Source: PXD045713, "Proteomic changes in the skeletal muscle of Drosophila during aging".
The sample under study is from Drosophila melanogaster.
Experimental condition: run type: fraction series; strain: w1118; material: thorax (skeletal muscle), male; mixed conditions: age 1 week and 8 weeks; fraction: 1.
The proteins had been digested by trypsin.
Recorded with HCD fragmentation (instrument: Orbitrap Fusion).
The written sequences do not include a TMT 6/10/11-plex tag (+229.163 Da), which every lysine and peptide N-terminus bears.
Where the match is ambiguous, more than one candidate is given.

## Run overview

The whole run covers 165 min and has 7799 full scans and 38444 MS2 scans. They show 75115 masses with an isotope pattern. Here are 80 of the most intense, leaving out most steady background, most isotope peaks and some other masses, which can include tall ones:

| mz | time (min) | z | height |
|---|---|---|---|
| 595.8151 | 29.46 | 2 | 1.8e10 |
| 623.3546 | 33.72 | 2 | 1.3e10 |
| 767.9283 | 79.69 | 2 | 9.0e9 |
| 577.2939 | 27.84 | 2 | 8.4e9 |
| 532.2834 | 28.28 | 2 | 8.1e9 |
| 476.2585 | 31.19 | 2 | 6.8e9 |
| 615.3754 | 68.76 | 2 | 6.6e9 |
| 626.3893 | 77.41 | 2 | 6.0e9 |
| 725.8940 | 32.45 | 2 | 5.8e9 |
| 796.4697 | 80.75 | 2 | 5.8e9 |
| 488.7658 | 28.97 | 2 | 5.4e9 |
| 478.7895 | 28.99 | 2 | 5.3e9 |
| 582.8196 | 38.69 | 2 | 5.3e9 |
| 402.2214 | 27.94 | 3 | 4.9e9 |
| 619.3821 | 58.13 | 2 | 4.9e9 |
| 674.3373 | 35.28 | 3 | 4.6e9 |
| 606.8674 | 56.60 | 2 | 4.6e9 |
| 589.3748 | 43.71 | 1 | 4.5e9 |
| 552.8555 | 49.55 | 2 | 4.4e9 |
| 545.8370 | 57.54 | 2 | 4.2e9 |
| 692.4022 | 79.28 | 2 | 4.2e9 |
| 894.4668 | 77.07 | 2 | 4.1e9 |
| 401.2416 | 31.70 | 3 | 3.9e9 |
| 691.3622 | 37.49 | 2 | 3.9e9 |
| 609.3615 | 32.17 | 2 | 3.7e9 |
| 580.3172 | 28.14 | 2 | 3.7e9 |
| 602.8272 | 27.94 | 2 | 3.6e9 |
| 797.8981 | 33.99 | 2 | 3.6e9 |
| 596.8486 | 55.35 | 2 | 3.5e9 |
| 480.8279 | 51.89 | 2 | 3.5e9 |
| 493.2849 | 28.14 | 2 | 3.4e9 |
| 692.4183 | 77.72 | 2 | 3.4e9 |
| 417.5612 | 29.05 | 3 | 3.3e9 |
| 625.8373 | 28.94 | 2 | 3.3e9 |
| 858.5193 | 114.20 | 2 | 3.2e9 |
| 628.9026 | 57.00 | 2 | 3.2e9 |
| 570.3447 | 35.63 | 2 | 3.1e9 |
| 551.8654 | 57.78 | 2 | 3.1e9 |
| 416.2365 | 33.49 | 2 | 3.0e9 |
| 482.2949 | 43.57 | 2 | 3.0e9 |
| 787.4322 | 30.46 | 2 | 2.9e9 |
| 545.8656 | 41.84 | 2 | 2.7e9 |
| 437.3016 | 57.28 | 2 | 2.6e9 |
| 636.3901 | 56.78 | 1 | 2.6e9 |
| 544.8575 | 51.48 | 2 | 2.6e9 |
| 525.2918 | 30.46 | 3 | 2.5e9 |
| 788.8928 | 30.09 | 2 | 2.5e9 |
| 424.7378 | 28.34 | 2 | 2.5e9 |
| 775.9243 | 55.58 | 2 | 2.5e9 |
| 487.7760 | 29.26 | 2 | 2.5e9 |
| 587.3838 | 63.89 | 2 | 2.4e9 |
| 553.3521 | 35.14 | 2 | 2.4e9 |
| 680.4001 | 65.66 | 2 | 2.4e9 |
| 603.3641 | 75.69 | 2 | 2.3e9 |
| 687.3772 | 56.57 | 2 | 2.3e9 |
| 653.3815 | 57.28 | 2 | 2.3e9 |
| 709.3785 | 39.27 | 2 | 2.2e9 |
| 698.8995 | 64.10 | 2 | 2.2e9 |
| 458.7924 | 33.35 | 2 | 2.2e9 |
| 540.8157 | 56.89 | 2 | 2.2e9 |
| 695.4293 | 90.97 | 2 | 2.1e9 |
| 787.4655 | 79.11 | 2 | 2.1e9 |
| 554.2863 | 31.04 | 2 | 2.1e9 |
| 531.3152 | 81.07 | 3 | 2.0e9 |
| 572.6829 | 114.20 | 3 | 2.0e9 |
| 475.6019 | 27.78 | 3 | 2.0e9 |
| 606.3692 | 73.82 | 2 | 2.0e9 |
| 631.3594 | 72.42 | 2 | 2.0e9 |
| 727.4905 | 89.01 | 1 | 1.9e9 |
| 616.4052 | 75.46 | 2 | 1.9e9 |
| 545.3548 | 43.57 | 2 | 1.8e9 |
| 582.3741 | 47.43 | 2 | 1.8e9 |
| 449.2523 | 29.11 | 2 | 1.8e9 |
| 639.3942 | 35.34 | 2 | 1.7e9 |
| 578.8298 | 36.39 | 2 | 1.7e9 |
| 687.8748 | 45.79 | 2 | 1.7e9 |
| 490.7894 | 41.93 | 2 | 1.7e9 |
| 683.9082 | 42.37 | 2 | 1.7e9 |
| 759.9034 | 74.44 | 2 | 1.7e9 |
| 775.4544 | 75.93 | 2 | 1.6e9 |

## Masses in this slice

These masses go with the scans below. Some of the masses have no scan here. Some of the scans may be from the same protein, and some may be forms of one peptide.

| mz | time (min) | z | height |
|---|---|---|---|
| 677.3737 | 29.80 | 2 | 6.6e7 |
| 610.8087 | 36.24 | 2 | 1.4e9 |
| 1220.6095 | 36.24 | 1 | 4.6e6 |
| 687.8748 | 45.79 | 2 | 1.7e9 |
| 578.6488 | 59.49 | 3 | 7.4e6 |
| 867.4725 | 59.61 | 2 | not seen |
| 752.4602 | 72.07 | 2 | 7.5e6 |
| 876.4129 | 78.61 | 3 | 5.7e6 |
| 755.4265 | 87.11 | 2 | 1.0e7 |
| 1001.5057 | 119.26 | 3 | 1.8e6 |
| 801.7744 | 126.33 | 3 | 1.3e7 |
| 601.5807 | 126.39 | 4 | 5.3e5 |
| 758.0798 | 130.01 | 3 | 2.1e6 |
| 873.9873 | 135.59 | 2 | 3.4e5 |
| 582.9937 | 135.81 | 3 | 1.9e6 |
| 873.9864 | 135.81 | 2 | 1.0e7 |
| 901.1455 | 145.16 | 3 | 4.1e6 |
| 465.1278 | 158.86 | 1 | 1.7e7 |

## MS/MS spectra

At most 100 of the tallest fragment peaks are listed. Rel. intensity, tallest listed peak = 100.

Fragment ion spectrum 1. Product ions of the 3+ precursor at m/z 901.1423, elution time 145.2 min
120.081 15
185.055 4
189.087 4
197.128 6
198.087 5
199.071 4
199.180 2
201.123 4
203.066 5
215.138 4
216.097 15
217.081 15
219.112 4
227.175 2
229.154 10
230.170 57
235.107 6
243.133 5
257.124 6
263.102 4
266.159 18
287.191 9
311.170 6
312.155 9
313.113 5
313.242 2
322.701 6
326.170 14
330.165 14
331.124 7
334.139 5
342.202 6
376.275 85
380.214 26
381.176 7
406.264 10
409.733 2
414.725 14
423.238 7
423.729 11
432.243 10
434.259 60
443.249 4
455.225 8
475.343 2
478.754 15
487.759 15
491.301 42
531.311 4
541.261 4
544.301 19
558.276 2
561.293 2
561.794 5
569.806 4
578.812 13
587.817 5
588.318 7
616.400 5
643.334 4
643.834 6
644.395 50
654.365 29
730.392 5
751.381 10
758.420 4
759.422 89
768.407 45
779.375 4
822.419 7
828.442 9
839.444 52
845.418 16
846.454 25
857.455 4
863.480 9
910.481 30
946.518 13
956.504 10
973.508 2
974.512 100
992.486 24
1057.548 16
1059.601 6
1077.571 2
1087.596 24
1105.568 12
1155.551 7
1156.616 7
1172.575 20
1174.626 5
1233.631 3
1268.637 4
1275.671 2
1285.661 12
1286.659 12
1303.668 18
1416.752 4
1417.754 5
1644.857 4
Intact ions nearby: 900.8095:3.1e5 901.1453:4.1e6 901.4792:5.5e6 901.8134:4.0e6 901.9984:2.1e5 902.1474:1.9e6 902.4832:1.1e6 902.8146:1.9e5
First choice: GFPLDSQISELLDFAANYDK, very strong
Protein: La protein homolog (La, P40796)
Fragment assignments: 120.081 (imm(F)), 185.055 (int DS-H2O), 189.087 (int SE-CO), 198.087 (int SQ-H2O), 199.071 (int SE-H2O), 199.180 (int LL-CO), 201.123 (int IS), 203.066 (int DS), 215.138 (int EL-CO), 216.097 (int SQ), 217.081 (int SE), 219.112 (int FA), 227.175 (int LL), 230.170 (whole tag), 235.107 (int DF-CO), 243.133 (int EL), 257.124 (int AAN), 263.102 (int DF), 287.191 (b1), 312.155 (int ISE-H2O), 313.113 (int DSQ-H2O), 326.170 (int PLD), 330.165 (int ISE), 331.124 (int DSQ), 334.139 (int DFA), 342.202 (int LLD), 376.275 (y1), 406.264 (a2), 434.259 (b2), 443.249 (int ISEL), 491.301 (y2), 531.311 (b3), 541.261 (int PLDSQ), 616.400 (a4), 643.334 (y9++), 643.834 (y9++ 13C), 644.395 (b4), 654.365 (y3), 751.381 (y4-NH3), 759.422 (b5), 768.407 (y4), 822.419 (y5-NH3), 828.442 (b6-H2O), 839.444 (y5), 846.454 (b6), 910.481 (y6), 946.518 (a7), 956.504 (b7-H2O), 974.512 (b7), 1057.548 (y7), 1059.601 (a8), 1087.596 (b8), 1155.551 (y8-NH3), 1156.616 (b9-H2O), 1172.575 (y8), 1174.626 (b9), 1268.637 (y9-NH3), 1275.671 (a10), 1285.661 (y9), 1286.659 (y9 13C), 1303.668 (b10), 1416.752 (b11), 1417.754 (b11 13C), 1644.857 (b13)

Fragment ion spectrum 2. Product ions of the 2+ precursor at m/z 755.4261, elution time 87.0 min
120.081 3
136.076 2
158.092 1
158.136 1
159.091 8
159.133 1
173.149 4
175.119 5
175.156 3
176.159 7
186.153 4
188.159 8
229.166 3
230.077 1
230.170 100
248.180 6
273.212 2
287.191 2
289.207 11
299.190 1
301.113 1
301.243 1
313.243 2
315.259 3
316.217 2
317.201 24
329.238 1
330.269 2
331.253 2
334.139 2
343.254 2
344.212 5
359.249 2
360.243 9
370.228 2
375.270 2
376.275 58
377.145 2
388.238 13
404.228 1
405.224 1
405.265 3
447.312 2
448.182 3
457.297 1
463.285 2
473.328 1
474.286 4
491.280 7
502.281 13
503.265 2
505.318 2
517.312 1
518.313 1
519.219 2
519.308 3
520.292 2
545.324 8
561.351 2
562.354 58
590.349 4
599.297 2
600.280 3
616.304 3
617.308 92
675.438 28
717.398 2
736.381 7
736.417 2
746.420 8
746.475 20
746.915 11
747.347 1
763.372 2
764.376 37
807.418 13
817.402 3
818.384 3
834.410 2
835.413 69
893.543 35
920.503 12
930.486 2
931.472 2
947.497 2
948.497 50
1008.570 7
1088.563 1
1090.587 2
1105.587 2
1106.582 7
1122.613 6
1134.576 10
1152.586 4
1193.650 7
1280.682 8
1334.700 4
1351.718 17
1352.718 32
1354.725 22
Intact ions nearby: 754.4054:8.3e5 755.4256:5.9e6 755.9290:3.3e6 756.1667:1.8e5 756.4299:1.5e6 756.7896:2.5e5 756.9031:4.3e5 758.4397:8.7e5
First choice: SANDFALWK, very strong
Protein: Cysteine--tRNA ligase, cytoplasmic (CysRS, Q7KN90)
Fragment assignments: 120.081 (imm(F)), 159.091 (imm(W)), 230.077 (int ND), 230.170 (whole tag), 289.207 (a1), 301.113 (int AND), 317.201 (b1), 334.139 (int DFA), 359.249 (y1-NH3), 360.243 (a2), 370.228 (b2-H2O), 376.275 (y1), 377.145 (int NDF), 388.238 (b2), 448.182 (int ANDF), 474.286 (a3), 502.281 (b3), 545.324 (y2-NH3), 562.354 (y2), 599.297 (b4-H2O), 600.280 (b4-NH3), 617.308 (b4), 675.438 (y3), 736.381 (a5), 746.420 (precursor-H2O++), 746.475 (y4), 746.915 (precursor-NH3++), 747.347 (b5-NH3), 764.376 (b5), 807.418 (a6), 817.402 (b6-H2O), 818.384 (b6-NH3), 835.413 (b6), 893.543 (y5), 920.503 (a7), 930.486 (b7-H2O), 931.472 (b7-NH3), 948.497 (b7), 1008.570 (y6), 1105.587 (y7-NH3), 1106.582 (a8), 1122.613 (y7), 1134.576 (b8), 1193.650 (y8)

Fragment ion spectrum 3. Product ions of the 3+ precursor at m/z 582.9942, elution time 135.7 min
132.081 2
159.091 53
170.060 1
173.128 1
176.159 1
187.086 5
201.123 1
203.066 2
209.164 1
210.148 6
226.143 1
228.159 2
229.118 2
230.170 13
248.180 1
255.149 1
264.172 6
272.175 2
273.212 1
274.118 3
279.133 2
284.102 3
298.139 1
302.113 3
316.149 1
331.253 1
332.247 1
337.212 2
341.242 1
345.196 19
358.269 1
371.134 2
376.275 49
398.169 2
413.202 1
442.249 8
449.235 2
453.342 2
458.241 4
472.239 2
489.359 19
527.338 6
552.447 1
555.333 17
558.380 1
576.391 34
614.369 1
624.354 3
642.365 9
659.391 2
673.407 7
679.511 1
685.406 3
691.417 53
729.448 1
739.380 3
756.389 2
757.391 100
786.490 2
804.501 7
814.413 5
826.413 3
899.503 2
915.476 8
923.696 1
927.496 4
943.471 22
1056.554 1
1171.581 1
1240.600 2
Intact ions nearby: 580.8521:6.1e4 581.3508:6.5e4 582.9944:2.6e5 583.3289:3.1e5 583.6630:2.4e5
First choice: DPISDWLDSLK, very strong
Protein: Cysteine--tRNA ligase, cytoplasmic (CysRS, Q7KN90)
Fragment assignments: 159.091 (imm(W)), 173.128 (int IS-CO), 201.123 (int IS), 203.066 (int SD), 229.118 (int LD), 230.170 (whole tag), 274.118 (int DW-CO), 298.139 (int ISD-H2O), 302.113 (int DW), 316.149 (int ISD), 345.196 (b1), 376.275 (y1), 413.202 (int PISD), 442.249 (b2), 489.359 (y2), 527.338 (a3), 555.333 (b3), 558.380 (y3-H2O), 576.391 (y3), 614.369 (a4), 624.354 (b4-H2O), 642.365 (b4), 673.407 (y4-H2O), 691.417 (y4), 739.380 (b5-H2O), 757.391 (b5), 786.490 (y5-H2O), 804.501 (y5), 915.476 (a6), 943.471 (b6), 1056.554 (b7), 1171.581 (b8), 1240.600 (b9-H2O)

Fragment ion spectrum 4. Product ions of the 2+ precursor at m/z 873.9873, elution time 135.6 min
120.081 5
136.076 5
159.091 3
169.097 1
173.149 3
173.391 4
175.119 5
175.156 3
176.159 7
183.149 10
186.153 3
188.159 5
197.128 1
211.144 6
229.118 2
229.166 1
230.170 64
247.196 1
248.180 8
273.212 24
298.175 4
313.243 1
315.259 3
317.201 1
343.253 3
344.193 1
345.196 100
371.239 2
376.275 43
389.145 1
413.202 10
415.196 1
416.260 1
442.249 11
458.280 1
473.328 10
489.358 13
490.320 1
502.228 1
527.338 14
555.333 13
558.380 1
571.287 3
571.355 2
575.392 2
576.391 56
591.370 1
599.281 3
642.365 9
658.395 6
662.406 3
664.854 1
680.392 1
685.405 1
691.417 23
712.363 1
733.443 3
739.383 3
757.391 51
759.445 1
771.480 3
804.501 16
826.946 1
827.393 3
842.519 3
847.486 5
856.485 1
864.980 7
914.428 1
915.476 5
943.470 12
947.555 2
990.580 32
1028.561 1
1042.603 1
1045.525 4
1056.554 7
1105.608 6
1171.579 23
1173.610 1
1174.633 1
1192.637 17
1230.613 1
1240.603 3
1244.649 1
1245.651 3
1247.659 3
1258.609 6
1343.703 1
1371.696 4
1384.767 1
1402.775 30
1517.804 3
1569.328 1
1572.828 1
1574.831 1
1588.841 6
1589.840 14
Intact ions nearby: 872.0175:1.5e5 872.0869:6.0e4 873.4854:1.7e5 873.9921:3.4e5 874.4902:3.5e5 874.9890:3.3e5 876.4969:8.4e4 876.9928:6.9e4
The same neutral mass as scan 3, in a different charge state and at about the same time. The peaks in common include that scan's b6, b7, b8, y1, y2, y3, y4 and y5.
First choice: DPISDWLDSLK, very strong
Protein: Cysteine--tRNA ligase, cytoplasmic (CysRS, Q7KN90)
Fragment assignments: 159.091 (imm(W)), 183.149 (int PI-CO), 211.144 (int PI), 229.118 (int LD), 230.170 (whole tag), 298.175 (int PIS), 317.201 (a1), 345.196 (b1), 376.275 (y1), 389.145 (int SDW), 413.202 (int PISD), 415.196 (int DWL), 442.249 (b2), 489.358 (y2), 502.228 (int ISDW), 527.338 (a3), 555.333 (b3), 558.380 (y3-H2O), 576.391 (y3), 599.281 (int PISDW), 642.365 (b4), 691.417 (y4), 712.363 (int PISDWL), 739.383 (b5-H2O), 757.391 (b5), 804.501 (y5), 864.980 (precursor-H2O++), 915.476 (a6), 943.470 (b6), 990.580 (y6), 1028.561 (a7), 1056.554 (b7), 1105.608 (y7), 1171.579 (b8), 1174.633 (y8-H2O), 1192.637 (y8), 1230.613 (a9), 1240.603 (b9-H2O), 1258.609 (b9), 1343.703 (a10), 1371.696 (b10), 1384.767 (y10-H2O), 1402.775 (y10)

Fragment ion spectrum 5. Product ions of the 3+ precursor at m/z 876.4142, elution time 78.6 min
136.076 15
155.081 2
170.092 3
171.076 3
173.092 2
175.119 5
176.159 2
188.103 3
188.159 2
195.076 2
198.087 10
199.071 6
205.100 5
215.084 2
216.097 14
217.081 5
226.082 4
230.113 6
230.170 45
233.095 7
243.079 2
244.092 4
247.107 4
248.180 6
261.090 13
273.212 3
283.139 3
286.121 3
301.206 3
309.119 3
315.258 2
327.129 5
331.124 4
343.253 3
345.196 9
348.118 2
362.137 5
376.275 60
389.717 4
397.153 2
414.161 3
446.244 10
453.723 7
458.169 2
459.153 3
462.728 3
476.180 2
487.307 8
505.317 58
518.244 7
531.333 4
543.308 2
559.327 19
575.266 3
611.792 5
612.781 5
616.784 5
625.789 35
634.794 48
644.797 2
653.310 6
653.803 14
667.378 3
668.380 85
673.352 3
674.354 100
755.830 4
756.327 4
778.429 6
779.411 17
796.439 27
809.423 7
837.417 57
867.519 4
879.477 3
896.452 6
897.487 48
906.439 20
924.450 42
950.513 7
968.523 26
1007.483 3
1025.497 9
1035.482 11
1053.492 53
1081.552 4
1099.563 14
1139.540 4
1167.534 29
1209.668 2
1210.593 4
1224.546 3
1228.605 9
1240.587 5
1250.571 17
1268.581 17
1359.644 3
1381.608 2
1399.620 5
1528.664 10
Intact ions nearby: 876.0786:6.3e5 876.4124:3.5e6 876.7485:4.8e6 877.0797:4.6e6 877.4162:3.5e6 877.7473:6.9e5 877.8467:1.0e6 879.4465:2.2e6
First choice: DTLDYSENTMEMATQYEK, very strong
Protein: Cysteine--tRNA ligase, cytoplasmic (CysRS, Q7KN90)
Fragment assignments: 136.076 (imm(Y)), 155.081 (int AT-H2O), 173.092 (int AT), 188.103 (int NT-CO), 198.087 (int NT-H2O), 199.071 (int SE-H2O), 205.100 (int TM-CO), 215.084 (int TM-H2O), 216.097 (int NT), 217.081 (int SE), 226.082 (int EN-H2O), 230.113 (int TQ), 230.170 (whole tag), 233.095 (int TM), 243.079 (int ME-H2O), 244.092 (int EN), 261.090 (int ME), 331.124 (int SEN), 345.196 (b1), 362.137 (int TME), 376.275 (y1), 389.717 (y4-H2O++), 446.244 (b2), 476.180 (int ENTM), 487.307 (y2-H2O), 505.317 (y2), 531.333 (a3), 559.327 (b3), 668.380 (y3), 674.354 (b4), 778.429 (y4-H2O), 779.411 (y4-NH3), 796.439 (y4), 809.423 (a5), 837.417 (b5), 879.477 (y5-H2O), 896.452 (a6), 897.487 (y5), 906.439 (b6-H2O), 924.450 (b6), 950.513 (y6-H2O), 968.523 (y6), 1025.497 (a7), 1035.482 (b7-H2O), 1053.492 (b7), 1081.552 (y7-H2O), 1099.563 (y7), 1139.540 (a8), 1167.534 (b8), 1210.593 (y8-H2O), 1228.605 (y8), 1240.587 (a9), 1250.571 (b9-H2O), 1268.581 (b9), 1359.644 (y9), 1381.608 (b10-H2O), 1399.620 (b10), 1528.664 (b11)

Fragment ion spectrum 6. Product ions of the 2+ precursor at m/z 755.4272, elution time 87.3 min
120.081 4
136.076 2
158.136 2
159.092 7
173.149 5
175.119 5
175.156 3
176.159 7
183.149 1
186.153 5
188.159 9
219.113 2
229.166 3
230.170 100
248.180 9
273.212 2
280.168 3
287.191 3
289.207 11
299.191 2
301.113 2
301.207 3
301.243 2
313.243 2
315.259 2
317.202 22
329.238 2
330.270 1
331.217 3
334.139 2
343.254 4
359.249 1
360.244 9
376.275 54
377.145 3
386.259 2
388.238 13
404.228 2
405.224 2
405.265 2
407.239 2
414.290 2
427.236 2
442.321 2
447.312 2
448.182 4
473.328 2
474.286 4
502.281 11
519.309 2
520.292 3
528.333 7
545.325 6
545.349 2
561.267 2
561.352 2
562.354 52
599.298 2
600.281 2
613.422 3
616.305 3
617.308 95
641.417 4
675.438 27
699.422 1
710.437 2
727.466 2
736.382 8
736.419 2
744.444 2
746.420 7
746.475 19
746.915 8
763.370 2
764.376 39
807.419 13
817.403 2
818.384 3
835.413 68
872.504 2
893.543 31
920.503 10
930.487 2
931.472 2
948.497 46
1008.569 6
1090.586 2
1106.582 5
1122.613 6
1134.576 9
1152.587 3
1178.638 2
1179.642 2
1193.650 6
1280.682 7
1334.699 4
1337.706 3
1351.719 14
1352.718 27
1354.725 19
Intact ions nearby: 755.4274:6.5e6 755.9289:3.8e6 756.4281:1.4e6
Same precursor as scan 2 and at about the same time. Recurring here: that scan's y1, y2, y3, y4, y5, y6, y7 and y8.
First choice: SANDFALWK, very strong
Protein: Cysteine--tRNA ligase, cytoplasmic (CysRS, Q7KN90)
Fragment assignments: 120.081 (imm(F)), 159.092 (imm(W)), 219.113 (int FA), 230.170 (whole tag), 289.207 (a1), 301.113 (int AND), 317.202 (b1), 334.139 (int DFA), 359.249 (y1-NH3), 360.244 (a2), 376.275 (y1), 377.145 (int NDF), 388.238 (b2), 448.182 (int ANDF), 474.286 (a3), 502.281 (b3), 545.325 (y2-NH3), 562.354 (y2), 599.298 (b4-H2O), 600.281 (b4-NH3), 617.308 (b4), 675.438 (y3), 736.382 (a5), 746.420 (precursor-H2O++), 746.475 (y4), 746.915 (precursor-NH3++), 764.376 (b5), 807.419 (a6), 817.403 (b6-H2O), 818.384 (b6-NH3), 835.413 (b6), 893.543 (y5), 920.503 (a7), 930.487 (b7-H2O), 931.472 (b7-NH3), 948.497 (b7), 1008.569 (y6), 1106.582 (a8), 1122.613 (y7), 1134.576 (b8), 1193.650 (y8)

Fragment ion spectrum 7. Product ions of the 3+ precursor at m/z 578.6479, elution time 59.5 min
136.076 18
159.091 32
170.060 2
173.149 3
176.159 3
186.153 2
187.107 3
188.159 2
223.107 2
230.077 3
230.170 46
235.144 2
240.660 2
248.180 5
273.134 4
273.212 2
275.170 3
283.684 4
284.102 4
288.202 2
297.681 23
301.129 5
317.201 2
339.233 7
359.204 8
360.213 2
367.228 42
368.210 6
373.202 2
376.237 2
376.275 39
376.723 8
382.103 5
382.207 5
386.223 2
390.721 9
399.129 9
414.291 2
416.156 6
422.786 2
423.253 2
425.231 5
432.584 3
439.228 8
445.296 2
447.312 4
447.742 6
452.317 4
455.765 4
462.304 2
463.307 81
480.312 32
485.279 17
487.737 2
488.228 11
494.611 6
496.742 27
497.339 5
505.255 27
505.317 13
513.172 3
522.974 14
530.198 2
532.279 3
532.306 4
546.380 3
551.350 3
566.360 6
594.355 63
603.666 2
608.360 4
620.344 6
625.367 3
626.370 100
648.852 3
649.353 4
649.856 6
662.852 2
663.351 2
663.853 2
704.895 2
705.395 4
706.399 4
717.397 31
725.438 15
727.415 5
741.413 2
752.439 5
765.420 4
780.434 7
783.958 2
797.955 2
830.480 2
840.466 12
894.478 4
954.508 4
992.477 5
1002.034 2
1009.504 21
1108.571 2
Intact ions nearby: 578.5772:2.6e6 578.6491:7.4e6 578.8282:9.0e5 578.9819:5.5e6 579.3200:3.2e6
First choice: HLNWNDVYSK, very strong
Protein: cAMP-dependent protein kinase catalytic subunit 3 (Pka-C3, P16912)
Fragment assignments: 136.076 (imm(Y)), 159.091 (imm(W)), 230.077 (int ND), 230.170 (whole tag), 240.660 (b2++), 273.134 (int NW-CO), 297.681 (b3++), 301.129 (int NW), 339.233 (a1), 367.228 (b1), 376.275 (y1), 382.207 (b4-NH3++), 390.721 (b4++), 416.156 (int WND), 439.228 (b5-NH3++), 445.296 (y2-H2O), 447.742 (b5++), 452.317 (a2), 462.304 (b2-H2O), 463.307 (y2), 480.312 (b2), 496.742 (b6-NH3++), 505.255 (b6++), 530.198 (int NWND), 566.360 (a3), 594.355 (b3), 608.360 (y3-H2O), 626.370 (y3), 725.438 (y4), 752.439 (a4), 780.434 (b4), 840.466 (y5), 894.478 (b5), 954.508 (y6), 992.477 (b6-NH3), 1009.504 (b6), 1108.571 (b7)

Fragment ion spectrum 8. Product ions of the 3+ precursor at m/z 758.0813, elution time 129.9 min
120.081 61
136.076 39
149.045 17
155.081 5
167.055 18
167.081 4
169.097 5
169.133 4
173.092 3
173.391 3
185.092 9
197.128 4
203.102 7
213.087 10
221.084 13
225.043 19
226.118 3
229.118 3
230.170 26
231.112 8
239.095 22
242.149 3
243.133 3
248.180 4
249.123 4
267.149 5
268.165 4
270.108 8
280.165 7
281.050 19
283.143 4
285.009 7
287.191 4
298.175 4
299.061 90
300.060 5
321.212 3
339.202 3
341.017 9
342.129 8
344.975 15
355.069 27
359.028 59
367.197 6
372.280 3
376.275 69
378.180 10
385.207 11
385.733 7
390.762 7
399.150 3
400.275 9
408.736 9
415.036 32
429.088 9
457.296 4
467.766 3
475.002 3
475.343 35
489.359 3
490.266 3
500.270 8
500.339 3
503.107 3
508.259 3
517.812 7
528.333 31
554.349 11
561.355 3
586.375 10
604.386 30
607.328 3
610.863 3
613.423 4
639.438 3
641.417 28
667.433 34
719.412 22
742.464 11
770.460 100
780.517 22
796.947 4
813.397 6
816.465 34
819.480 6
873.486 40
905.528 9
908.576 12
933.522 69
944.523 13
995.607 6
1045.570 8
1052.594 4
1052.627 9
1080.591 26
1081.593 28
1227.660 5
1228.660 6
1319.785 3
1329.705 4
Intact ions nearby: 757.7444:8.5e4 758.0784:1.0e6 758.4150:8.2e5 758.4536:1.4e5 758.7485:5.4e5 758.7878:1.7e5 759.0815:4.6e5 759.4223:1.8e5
First choice: GLQLEYFFTAGPDEVK, very strong
Protein: Obg-like ATPase 1 (CG1354, Q8SWU7)
Fragment assignments: 120.081 (imm(F)), 136.076 (imm(Y)), 155.081 (int GP), 173.092 (int TA), 185.092 (int PD-CO), 213.087 (int PD), 226.118 (int AGP), 229.118 (int EV), 230.170 (whole tag), 231.112 (int FT-H2O), 242.149 (int LQ), 243.133 (int LE), 249.123 (int FT), 270.108 (int GPD), 287.191 (b1), 342.129 (int PDE), 372.280 (a2), 376.275 (y1), 399.150 (int GPDE), 400.275 (b2), 408.736 (y5++), 475.343 (y2), 500.339 (a3), 528.333 (b3), 586.375 (y3-H2O), 604.386 (y3), 613.423 (a4), 641.417 (b4), 719.412 (y4), 742.464 (a5), 770.460 (b5), 816.465 (y5), 873.486 (y6), 905.528 (a6), 933.522 (b6), 944.523 (y7), 1045.570 (y8), 1052.594 (a7), 1080.591 (b7), 1081.593 (b7 13C), 1227.660 (b8), 1228.660 (b8 13C)

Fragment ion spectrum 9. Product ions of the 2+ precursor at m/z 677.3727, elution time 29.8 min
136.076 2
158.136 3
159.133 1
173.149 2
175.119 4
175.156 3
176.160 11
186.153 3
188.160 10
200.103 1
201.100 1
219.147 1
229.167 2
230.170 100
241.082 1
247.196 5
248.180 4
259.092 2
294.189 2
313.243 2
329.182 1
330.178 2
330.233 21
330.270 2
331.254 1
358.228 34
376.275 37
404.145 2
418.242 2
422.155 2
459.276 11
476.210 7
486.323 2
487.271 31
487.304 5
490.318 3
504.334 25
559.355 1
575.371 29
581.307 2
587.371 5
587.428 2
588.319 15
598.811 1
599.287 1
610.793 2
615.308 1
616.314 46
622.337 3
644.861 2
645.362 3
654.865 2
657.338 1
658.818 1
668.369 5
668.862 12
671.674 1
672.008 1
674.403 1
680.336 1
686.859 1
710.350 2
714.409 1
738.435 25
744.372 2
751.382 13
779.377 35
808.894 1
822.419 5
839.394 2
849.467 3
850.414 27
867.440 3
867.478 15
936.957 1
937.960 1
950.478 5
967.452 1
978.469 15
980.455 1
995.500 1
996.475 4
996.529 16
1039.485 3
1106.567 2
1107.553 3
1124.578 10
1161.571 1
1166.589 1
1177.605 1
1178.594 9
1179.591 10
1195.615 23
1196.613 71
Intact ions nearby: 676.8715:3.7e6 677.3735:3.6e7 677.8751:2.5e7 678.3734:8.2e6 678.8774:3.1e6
First choice: QEEYAQK, very strong
Protein: La protein homolog (La, P40796)
Fragment assignments: 136.076 (imm(Y)), 200.103 (int AQ), 230.170 (whole tag), 241.082 (int EE-H2O), 259.092 (int EE), 330.233 (a1), 358.228 (b1), 376.275 (y1), 404.145 (int EEY-H2O), 422.155 (int EEY), 459.276 (a2), 486.323 (y2-H2O), 487.271 (b2), 487.304 (y2-NH3), 504.334 (y2), 575.371 (y3), 588.319 (a3), 599.287 (b3-NH3), 616.314 (b3), 668.369 (precursor-H2O++), 668.862 (precursor-NH3++), 738.435 (y4), 751.382 (a4), 779.377 (b4), 822.419 (a5), 849.467 (y5-H2O), 850.414 (b5), 867.478 (y5), 950.478 (a6), 978.469 (b6), 996.529 (y6)

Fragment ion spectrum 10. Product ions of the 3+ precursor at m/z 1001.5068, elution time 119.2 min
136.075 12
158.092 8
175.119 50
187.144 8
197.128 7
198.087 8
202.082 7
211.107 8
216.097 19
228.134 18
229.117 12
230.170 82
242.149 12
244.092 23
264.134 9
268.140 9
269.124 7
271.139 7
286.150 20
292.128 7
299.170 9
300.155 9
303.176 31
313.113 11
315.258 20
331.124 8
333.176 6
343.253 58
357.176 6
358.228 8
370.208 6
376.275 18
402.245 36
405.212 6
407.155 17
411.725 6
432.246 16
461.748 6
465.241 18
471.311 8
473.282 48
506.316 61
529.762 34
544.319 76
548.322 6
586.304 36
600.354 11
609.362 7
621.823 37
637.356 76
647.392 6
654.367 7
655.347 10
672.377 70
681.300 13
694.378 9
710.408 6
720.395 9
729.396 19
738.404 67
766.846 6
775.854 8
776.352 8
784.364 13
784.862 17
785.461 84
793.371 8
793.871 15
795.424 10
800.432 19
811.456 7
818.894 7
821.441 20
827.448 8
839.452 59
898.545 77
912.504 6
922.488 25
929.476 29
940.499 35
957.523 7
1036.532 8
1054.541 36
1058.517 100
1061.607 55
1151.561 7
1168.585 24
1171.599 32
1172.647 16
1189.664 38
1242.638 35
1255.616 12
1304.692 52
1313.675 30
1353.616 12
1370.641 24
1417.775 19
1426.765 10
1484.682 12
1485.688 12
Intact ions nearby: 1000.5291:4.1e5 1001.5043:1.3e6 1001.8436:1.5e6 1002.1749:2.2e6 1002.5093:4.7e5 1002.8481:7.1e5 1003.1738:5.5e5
First choice: IYMTTTNNSDNTLDQYLLQAAVQR, very strong
Protein: AP-1 complex subunit gamma (AP-1gamma, Q7KVR8)
Fragment assignments: 136.075 (imm(Y)), 158.092 (y1-NH3), 175.119 (y1), 198.087 (int TN-H2O), 202.082 (int NS), 216.097 (int TN), 228.134 (int VQ), 229.117 (int LD), 230.170 (whole tag), 242.149 (int LQ), 244.092 (int DQ), 264.134 (int QY-CO), 271.139 (int QAA), 286.150 (y2-NH3), 292.128 (int QY), 299.170 (int AVQ), 303.176 (y2), 313.113 (int DNT-H2O), 315.258 (a1), 331.124 (int DNT), 343.253 (b1), 357.176 (int LDQ), 370.208 (int QAAV), 402.245 (y3), 405.212 (int QYL), 407.155 (int DQY), 473.282 (y4), 506.316 (b2), 544.319 (y5), 609.362 (a3), 637.356 (b3), 655.347 (y6-NH3), 672.377 (y6), 710.408 (a4), 720.395 (b4-H2O), 738.404 (b4), 785.461 (y7), 811.456 (a5), 821.441 (b5-H2O), 839.452 (b5), 898.545 (y8), 912.504 (a6), 922.488 (b6-H2O), 940.499 (b6), 1036.532 (b7-H2O), 1054.541 (b7), 1061.607 (y9), 1151.561 (b8-NH3), 1168.585 (b8), 1172.647 (y10-NH3), 1189.664 (y10), 1255.616 (b9), 1304.692 (y11), 1353.616 (b10-NH3), 1370.641 (b10), 1417.775 (y12), 1484.682 (b11), 1485.688 (b11 13C)

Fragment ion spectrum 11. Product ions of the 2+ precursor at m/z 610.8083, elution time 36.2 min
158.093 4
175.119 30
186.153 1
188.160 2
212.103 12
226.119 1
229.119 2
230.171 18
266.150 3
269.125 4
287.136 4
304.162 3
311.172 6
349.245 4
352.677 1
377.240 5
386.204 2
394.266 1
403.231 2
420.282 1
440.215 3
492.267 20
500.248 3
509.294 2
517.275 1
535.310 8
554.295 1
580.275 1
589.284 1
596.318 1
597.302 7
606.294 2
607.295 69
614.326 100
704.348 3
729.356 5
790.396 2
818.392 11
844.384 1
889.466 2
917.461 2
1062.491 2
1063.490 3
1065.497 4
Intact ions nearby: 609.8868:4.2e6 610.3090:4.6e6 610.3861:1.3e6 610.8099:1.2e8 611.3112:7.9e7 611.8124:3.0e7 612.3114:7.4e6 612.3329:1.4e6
First choice: FDDPNVER, very strong
Protein: Microsomal glutathione S-transferase 1 (Mgstl-RA, E4NKK2)
Fragment assignments: 158.093 (y1-NH3), 175.119 (y1), 212.103 (int PN), 229.119 (int VE), 230.171 (whole tag), 287.136 (y2-NH3), 304.162 (y2), 311.172 (int PNV), 349.245 (a1), 377.240 (b1), 386.204 (y3-NH3), 403.231 (y3), 440.215 (int PNVE), 492.267 (b2), 500.248 (y4-NH3), 517.275 (y4), 589.284 (b3-H2O), 596.318 (y5-H2O), 597.302 (y5-NH3), 607.295 (b3), 614.326 (y5), 704.348 (b4), 729.356 (y6), 790.396 (a5), 818.392 (b5), 844.384 (y7), 889.466 (a6), 917.461 (b6)

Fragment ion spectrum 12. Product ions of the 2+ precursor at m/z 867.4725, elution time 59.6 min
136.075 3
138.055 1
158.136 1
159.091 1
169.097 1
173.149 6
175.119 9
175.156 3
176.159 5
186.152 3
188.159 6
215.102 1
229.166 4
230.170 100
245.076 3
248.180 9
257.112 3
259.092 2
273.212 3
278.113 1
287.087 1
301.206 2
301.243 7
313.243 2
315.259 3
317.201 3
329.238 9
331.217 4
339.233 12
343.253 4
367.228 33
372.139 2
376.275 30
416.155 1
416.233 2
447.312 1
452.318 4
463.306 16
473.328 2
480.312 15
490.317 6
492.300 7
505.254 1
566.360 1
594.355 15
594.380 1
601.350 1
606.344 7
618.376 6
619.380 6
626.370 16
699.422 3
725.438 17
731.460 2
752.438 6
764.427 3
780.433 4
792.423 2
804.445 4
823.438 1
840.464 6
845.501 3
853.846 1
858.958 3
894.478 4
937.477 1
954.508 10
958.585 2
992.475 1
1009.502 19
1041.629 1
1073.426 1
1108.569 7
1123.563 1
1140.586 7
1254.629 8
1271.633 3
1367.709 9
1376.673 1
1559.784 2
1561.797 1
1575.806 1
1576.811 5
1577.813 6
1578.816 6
Same neutral mass as scan 7, at another charge and at about the same time. The peaks in common include scan 7's b6++, b7, y1, y2, y3, y4, y5 and y6.
First choice: HLNWNDVYSK, very strong
Protein: cAMP-dependent protein kinase catalytic subunit 3 (Pka-C3, P16912)
Fragment assignments: 136.075 (imm(Y)), 159.091 (imm(W)), 215.102 (int DV), 230.170 (whole tag), 339.233 (a1), 367.228 (b1), 376.275 (y1), 416.155 (int WND), 452.318 (a2), 463.306 (y2), 480.312 (b2), 505.254 (b6++), 566.360 (a3), 594.355 (b3), 626.370 (y3), 725.438 (y4), 752.438 (a4), 780.433 (b4), 823.438 (y5-NH3), 840.464 (y5), 858.958 (precursor-NH3++), 894.478 (b5), 937.477 (y6-NH3), 954.508 (y6), 992.475 (b6-NH3), 1009.502 (b6), 1108.569 (b7), 1123.563 (y7-NH3), 1140.586 (y7), 1254.629 (y8), 1271.633 (b8), 1367.709 (y9)

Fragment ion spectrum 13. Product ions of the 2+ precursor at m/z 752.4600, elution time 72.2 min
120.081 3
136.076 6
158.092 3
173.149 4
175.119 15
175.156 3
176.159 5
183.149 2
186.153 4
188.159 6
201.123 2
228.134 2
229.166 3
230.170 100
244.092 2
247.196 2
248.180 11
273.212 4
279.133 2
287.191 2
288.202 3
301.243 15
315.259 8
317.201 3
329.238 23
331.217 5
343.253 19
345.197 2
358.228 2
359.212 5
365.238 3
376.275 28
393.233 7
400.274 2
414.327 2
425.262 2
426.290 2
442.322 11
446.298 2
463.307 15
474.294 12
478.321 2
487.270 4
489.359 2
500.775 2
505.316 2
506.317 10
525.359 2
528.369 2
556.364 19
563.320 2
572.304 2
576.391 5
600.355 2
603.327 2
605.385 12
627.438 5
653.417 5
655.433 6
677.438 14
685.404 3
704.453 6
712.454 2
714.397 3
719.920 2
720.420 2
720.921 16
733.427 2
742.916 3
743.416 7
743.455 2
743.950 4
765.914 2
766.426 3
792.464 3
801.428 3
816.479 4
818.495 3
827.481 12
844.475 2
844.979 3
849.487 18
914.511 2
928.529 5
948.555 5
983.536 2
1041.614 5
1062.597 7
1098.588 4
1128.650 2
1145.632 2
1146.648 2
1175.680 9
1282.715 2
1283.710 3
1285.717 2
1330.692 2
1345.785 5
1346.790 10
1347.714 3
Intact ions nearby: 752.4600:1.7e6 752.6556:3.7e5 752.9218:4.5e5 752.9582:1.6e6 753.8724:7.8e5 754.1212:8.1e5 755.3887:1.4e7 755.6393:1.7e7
First choice: VLNVGDTISK, very strong
Protein: Protein penguin (peng, O61345)
Fragment assignments: 230.170 (whole tag), 301.243 (a1), 329.238 (b1), 376.275 (y1), 414.327 (a2), 442.322 (b2), 463.307 (y2), 528.369 (a3), 556.364 (b3), 576.391 (y3), 627.438 (a4), 655.433 (b4), 677.438 (y4), 712.454 (b5), 743.455 (precursor-H2O++), 743.950 (precursor-NH3++), 792.464 (y5), 827.481 (b6), 849.487 (y6), 928.529 (b7), 948.555 (y7), 1041.614 (b8), 1062.597 (y8), 1128.650 (b9), 1175.680 (y9)

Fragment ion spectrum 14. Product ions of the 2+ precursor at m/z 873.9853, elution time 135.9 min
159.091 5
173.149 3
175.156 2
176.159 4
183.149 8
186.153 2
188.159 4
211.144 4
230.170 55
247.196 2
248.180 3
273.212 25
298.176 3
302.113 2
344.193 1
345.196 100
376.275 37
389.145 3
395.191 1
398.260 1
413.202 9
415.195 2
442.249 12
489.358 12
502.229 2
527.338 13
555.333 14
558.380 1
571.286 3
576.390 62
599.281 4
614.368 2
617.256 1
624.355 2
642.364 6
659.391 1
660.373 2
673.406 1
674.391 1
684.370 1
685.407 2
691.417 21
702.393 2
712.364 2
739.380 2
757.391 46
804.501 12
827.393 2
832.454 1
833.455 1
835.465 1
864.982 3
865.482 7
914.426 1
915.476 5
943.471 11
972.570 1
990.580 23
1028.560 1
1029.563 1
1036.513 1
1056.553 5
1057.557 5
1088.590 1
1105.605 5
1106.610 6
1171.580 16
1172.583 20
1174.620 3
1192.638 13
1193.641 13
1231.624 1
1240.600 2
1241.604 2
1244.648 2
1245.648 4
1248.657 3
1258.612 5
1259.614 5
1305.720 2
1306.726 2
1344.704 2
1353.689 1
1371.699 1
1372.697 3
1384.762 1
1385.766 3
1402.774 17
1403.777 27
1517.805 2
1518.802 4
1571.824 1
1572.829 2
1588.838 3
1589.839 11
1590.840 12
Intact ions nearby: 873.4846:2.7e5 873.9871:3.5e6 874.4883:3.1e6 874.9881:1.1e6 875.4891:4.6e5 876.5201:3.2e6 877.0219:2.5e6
The same precursor as scan 4 and at about the same time. Recurring here: scan 4's y2, y3, y4, y5, y6, y7, y8 and y10.
First choice: DPISDWLDSLK, very strong
Protein: Cysteine--tRNA ligase, cytoplasmic (CysRS, Q7KN90)
Fragment assignments: 159.091 (imm(W)), 183.149 (int PI-CO), 211.144 (int PI), 230.170 (whole tag), 298.176 (int PIS), 302.113 (int DW), 345.196 (b1), 376.275 (y1), 389.145 (int SDW), 413.202 (int PISD), 415.195 (int DWL), 442.249 (b2), 489.358 (y2), 502.229 (int ISDW), 527.338 (a3), 555.333 (b3), 558.380 (y3-H2O), 576.390 (y3), 599.281 (int PISDW), 614.368 (a4), 624.355 (b4-H2O), 642.364 (b4), 673.406 (y4-H2O), 674.391 (y4-NH3), 691.417 (y4), 712.364 (int PISDWL), 739.380 (b5-H2O), 757.391 (b5), 804.501 (y5), 864.982 (precursor-H2O++), 915.476 (a6), 943.471 (b6), 972.570 (y6-H2O), 990.580 (y6), 1028.560 (a7), 1029.563 (a7 13C), 1056.553 (b7), 1057.557 (b7 13C), 1088.590 (y7-NH3), 1105.605 (y7), 1106.610 (y7 13C), 1171.580 (b8), 1172.583 (b8 13C), 1174.620 (y8-H2O), 1192.638 (y8), 1193.641 (y8 13C), 1240.600 (b9-H2O), 1241.604 (b9-H2O 13C), 1258.612 (b9), 1259.614 (b9 13C), 1305.720 (y9), 1306.726 (y9 13C), 1353.689 (b10-H2O), 1371.699 (b10), 1384.762 (y10-H2O), 1402.774 (y10), 1403.777 (y10 13C)

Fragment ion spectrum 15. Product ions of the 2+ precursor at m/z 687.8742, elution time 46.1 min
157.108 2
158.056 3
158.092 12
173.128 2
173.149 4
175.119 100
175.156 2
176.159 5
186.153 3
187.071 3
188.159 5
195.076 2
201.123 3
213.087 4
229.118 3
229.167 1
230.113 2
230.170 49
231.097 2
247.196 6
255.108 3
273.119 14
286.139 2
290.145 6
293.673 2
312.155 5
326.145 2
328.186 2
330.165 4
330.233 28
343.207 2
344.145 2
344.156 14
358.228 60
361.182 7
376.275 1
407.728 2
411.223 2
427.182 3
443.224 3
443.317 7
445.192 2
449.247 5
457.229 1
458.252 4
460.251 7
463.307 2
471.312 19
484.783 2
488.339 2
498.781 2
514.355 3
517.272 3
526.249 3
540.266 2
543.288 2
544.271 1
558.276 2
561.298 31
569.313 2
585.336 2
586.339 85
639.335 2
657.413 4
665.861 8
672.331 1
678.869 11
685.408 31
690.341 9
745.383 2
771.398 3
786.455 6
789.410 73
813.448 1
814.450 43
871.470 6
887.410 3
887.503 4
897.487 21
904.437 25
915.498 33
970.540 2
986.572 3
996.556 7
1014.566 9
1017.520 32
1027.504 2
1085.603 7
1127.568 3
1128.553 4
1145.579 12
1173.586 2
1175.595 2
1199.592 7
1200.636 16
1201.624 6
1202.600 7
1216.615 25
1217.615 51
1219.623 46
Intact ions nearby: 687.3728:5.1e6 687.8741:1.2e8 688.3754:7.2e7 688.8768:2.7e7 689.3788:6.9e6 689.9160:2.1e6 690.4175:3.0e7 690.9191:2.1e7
First choice: QIDVETVADR, very strong
Protein: Cofilin/actin-depolymerizing factor homolog (tsr, P45594)
Fragment assignments: 157.108 (y1-H2O), 158.092 (y1-NH3), 173.128 (int TV-CO), 175.119 (y1), 187.071 (int AD), 201.123 (int TV), 213.087 (int ET-H2O), 229.118 (int ID), 230.170 (whole tag), 231.097 (int ET), 273.119 (y2-NH3), 286.139 (int VAD), 290.145 (y2), 312.155 (int VET-H2O), 328.186 (int IDV), 330.165 (int VET), 330.233 (a1), 344.145 (int DVE), 344.156 (y3-NH3), 358.228 (b1), 361.182 (y3), 443.224 (y4-NH3), 443.317 (a2), 445.192 (int DVET), 457.229 (int IDVE), 460.251 (y4), 471.312 (b2), 543.288 (y5-H2O), 544.271 (y5-NH3), 561.298 (y5), 569.313 (b3-NH3), 586.339 (b3), 657.413 (a4), 672.331 (y6-H2O), 678.869 (precursor-H2O++), 685.408 (b4), 690.341 (y6), 771.398 (y7-H2O), 786.455 (a5), 789.410 (y7), 814.450 (b5), 887.410 (y8-NH3), 887.503 (a6), 897.487 (b6-H2O), 904.437 (y8), 915.498 (b6), 986.572 (a7), 996.556 (b7-H2O), 1014.566 (b7), 1017.520 (y9), 1085.603 (b8), 1200.636 (b9)

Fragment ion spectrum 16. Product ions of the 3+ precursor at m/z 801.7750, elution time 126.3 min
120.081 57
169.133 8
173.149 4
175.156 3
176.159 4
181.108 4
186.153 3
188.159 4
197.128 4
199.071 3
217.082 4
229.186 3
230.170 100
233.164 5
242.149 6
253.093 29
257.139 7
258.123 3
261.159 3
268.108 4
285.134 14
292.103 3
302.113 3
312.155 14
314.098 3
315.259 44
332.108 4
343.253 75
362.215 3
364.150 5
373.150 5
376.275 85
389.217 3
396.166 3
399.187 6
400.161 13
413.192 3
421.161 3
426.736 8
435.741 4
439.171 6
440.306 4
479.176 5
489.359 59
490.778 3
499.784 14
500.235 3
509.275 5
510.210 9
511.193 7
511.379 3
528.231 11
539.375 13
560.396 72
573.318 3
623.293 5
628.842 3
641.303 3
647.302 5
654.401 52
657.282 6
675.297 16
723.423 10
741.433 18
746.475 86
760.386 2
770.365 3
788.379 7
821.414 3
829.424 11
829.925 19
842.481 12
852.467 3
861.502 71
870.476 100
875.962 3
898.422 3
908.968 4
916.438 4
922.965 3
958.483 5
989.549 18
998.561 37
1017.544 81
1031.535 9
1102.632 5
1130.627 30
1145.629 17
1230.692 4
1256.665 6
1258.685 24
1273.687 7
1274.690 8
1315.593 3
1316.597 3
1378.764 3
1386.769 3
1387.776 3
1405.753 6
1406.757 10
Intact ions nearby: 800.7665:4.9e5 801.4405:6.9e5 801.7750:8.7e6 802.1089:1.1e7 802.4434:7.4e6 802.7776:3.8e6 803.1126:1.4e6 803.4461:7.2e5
First choice: LPVDSEFIQFHDWAIK, very strong
Protein: TIP41-like protein (Dmel\CG9578, Q9W5W6)
Fragment assignments: 120.081 (imm(F)), 169.133 (int PV-CO), 197.128 (int PV), 199.071 (int SE-H2O), 217.082 (int SE), 230.170 (whole tag), 233.164 (int FI-CO), 242.149 (int IQ), 253.093 (int HD), 257.139 (int FH-CO), 258.123 (int WA), 261.159 (int FI), 285.134 (int FH), 302.113 (int DW), 312.155 (int PVD), 314.098 (int DSE-H2O), 315.259 (a1), 332.108 (int DSE), 343.253 (b1), 364.150 (int SEF), 373.150 (int DWA), 376.275 (y1), 389.217 (int FIQ), 399.187 (int PVDS), 400.161 (int FHD), 413.192 (int QFH), 439.171 (int HDW), 440.306 (b2), 479.176 (int DSEF), 489.359 (y2), 490.778 (y6-H2O++), 499.784 (y6++), 510.210 (int HDWA), 511.379 (a3), 528.231 (int PVDSE), 539.375 (b3), 560.396 (y3), 573.318 (y7++), 654.401 (b4), 675.297 (int PVDSEF), 723.423 (b5-H2O), 741.433 (b5), 746.475 (y4), 829.424 (b12++), 829.925 (b12++ 13C), 842.481 (a6), 852.467 (b6-H2O), 861.502 (y5), 870.476 (b6), 989.549 (a7), 998.561 (y6), 1017.544 (b7), 1102.632 (a8), 1130.627 (b8), 1145.629 (y7), 1230.692 (a9), 1256.665 (y8-NH3), 1258.685 (b9), 1273.687 (y8), 1274.690 (y8 13C), 1386.769 (y9), 1387.776 (y9 13C), 1405.753 (b10), 1406.757 (b10 13C)

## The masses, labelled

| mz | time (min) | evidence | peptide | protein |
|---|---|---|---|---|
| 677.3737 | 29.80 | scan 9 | QEEYAQK | La |
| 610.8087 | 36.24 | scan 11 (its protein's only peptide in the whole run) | FDDPNVER | Mgstl-RA (rests on one peptide) |
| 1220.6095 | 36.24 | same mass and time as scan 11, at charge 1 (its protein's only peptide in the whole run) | FDDPNVER | Mgstl-RA (rests on one peptide) |
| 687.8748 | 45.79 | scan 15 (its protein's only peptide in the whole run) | QIDVETVADR | tsr (rests on one peptide) |
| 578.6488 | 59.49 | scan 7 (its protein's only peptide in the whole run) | HLNWNDVYSK | Pka-C3 (rests on one peptide) |
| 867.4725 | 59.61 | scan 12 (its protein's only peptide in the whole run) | HLNWNDVYSK | Pka-C3 (rests on one peptide) |
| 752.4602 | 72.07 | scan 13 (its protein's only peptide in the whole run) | VLNVGDTISK | peng (rests on one peptide) |
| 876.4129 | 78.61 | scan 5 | DTLDYSENTMEMATQYEK | CysRS |
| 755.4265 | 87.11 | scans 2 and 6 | SANDFALWK | CysRS |
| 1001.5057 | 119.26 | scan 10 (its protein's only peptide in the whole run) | IYMTTTNNSDNTLDQYLLQAAVQR | AP-1gamma (rests on one peptide) |
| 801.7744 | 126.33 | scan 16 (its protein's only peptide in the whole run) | LPVDSEFIQFHDWAIK | TIP41-like protein (Q9W5W6) (rests on one peptide) |
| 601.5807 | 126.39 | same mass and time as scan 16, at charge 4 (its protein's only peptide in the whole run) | LPVDSEFIQFHDWAIK | TIP41-like protein (Q9W5W6) (rests on one peptide) |
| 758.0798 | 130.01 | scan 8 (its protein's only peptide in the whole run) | GLQLEYFFTAGPDEVK | CG1354 (rests on one peptide) |
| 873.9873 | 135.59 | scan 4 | DPISDWLDSLK | CysRS |
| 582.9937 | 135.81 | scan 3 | DPISDWLDSLK | CysRS |
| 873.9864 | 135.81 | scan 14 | DPISDWLDSLK | CysRS |
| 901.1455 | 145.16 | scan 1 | GFPLDSQISELLDFAANYDK | La |
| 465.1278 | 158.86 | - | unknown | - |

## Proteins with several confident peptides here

- Scans 1 and 9: 2 peptides of La protein homolog (La, P40796). These scans cover residues 155-174 and 236-242 of its 390 residues.
- Scans 2, 3, 4, 5, 6 and 14: 3 peptides of Cysteine--tRNA ligase, cytoplasmic (CysRS, Q7KN90). These scans cover residues 184-194, 308-316 and 432-449 of its 741 residues.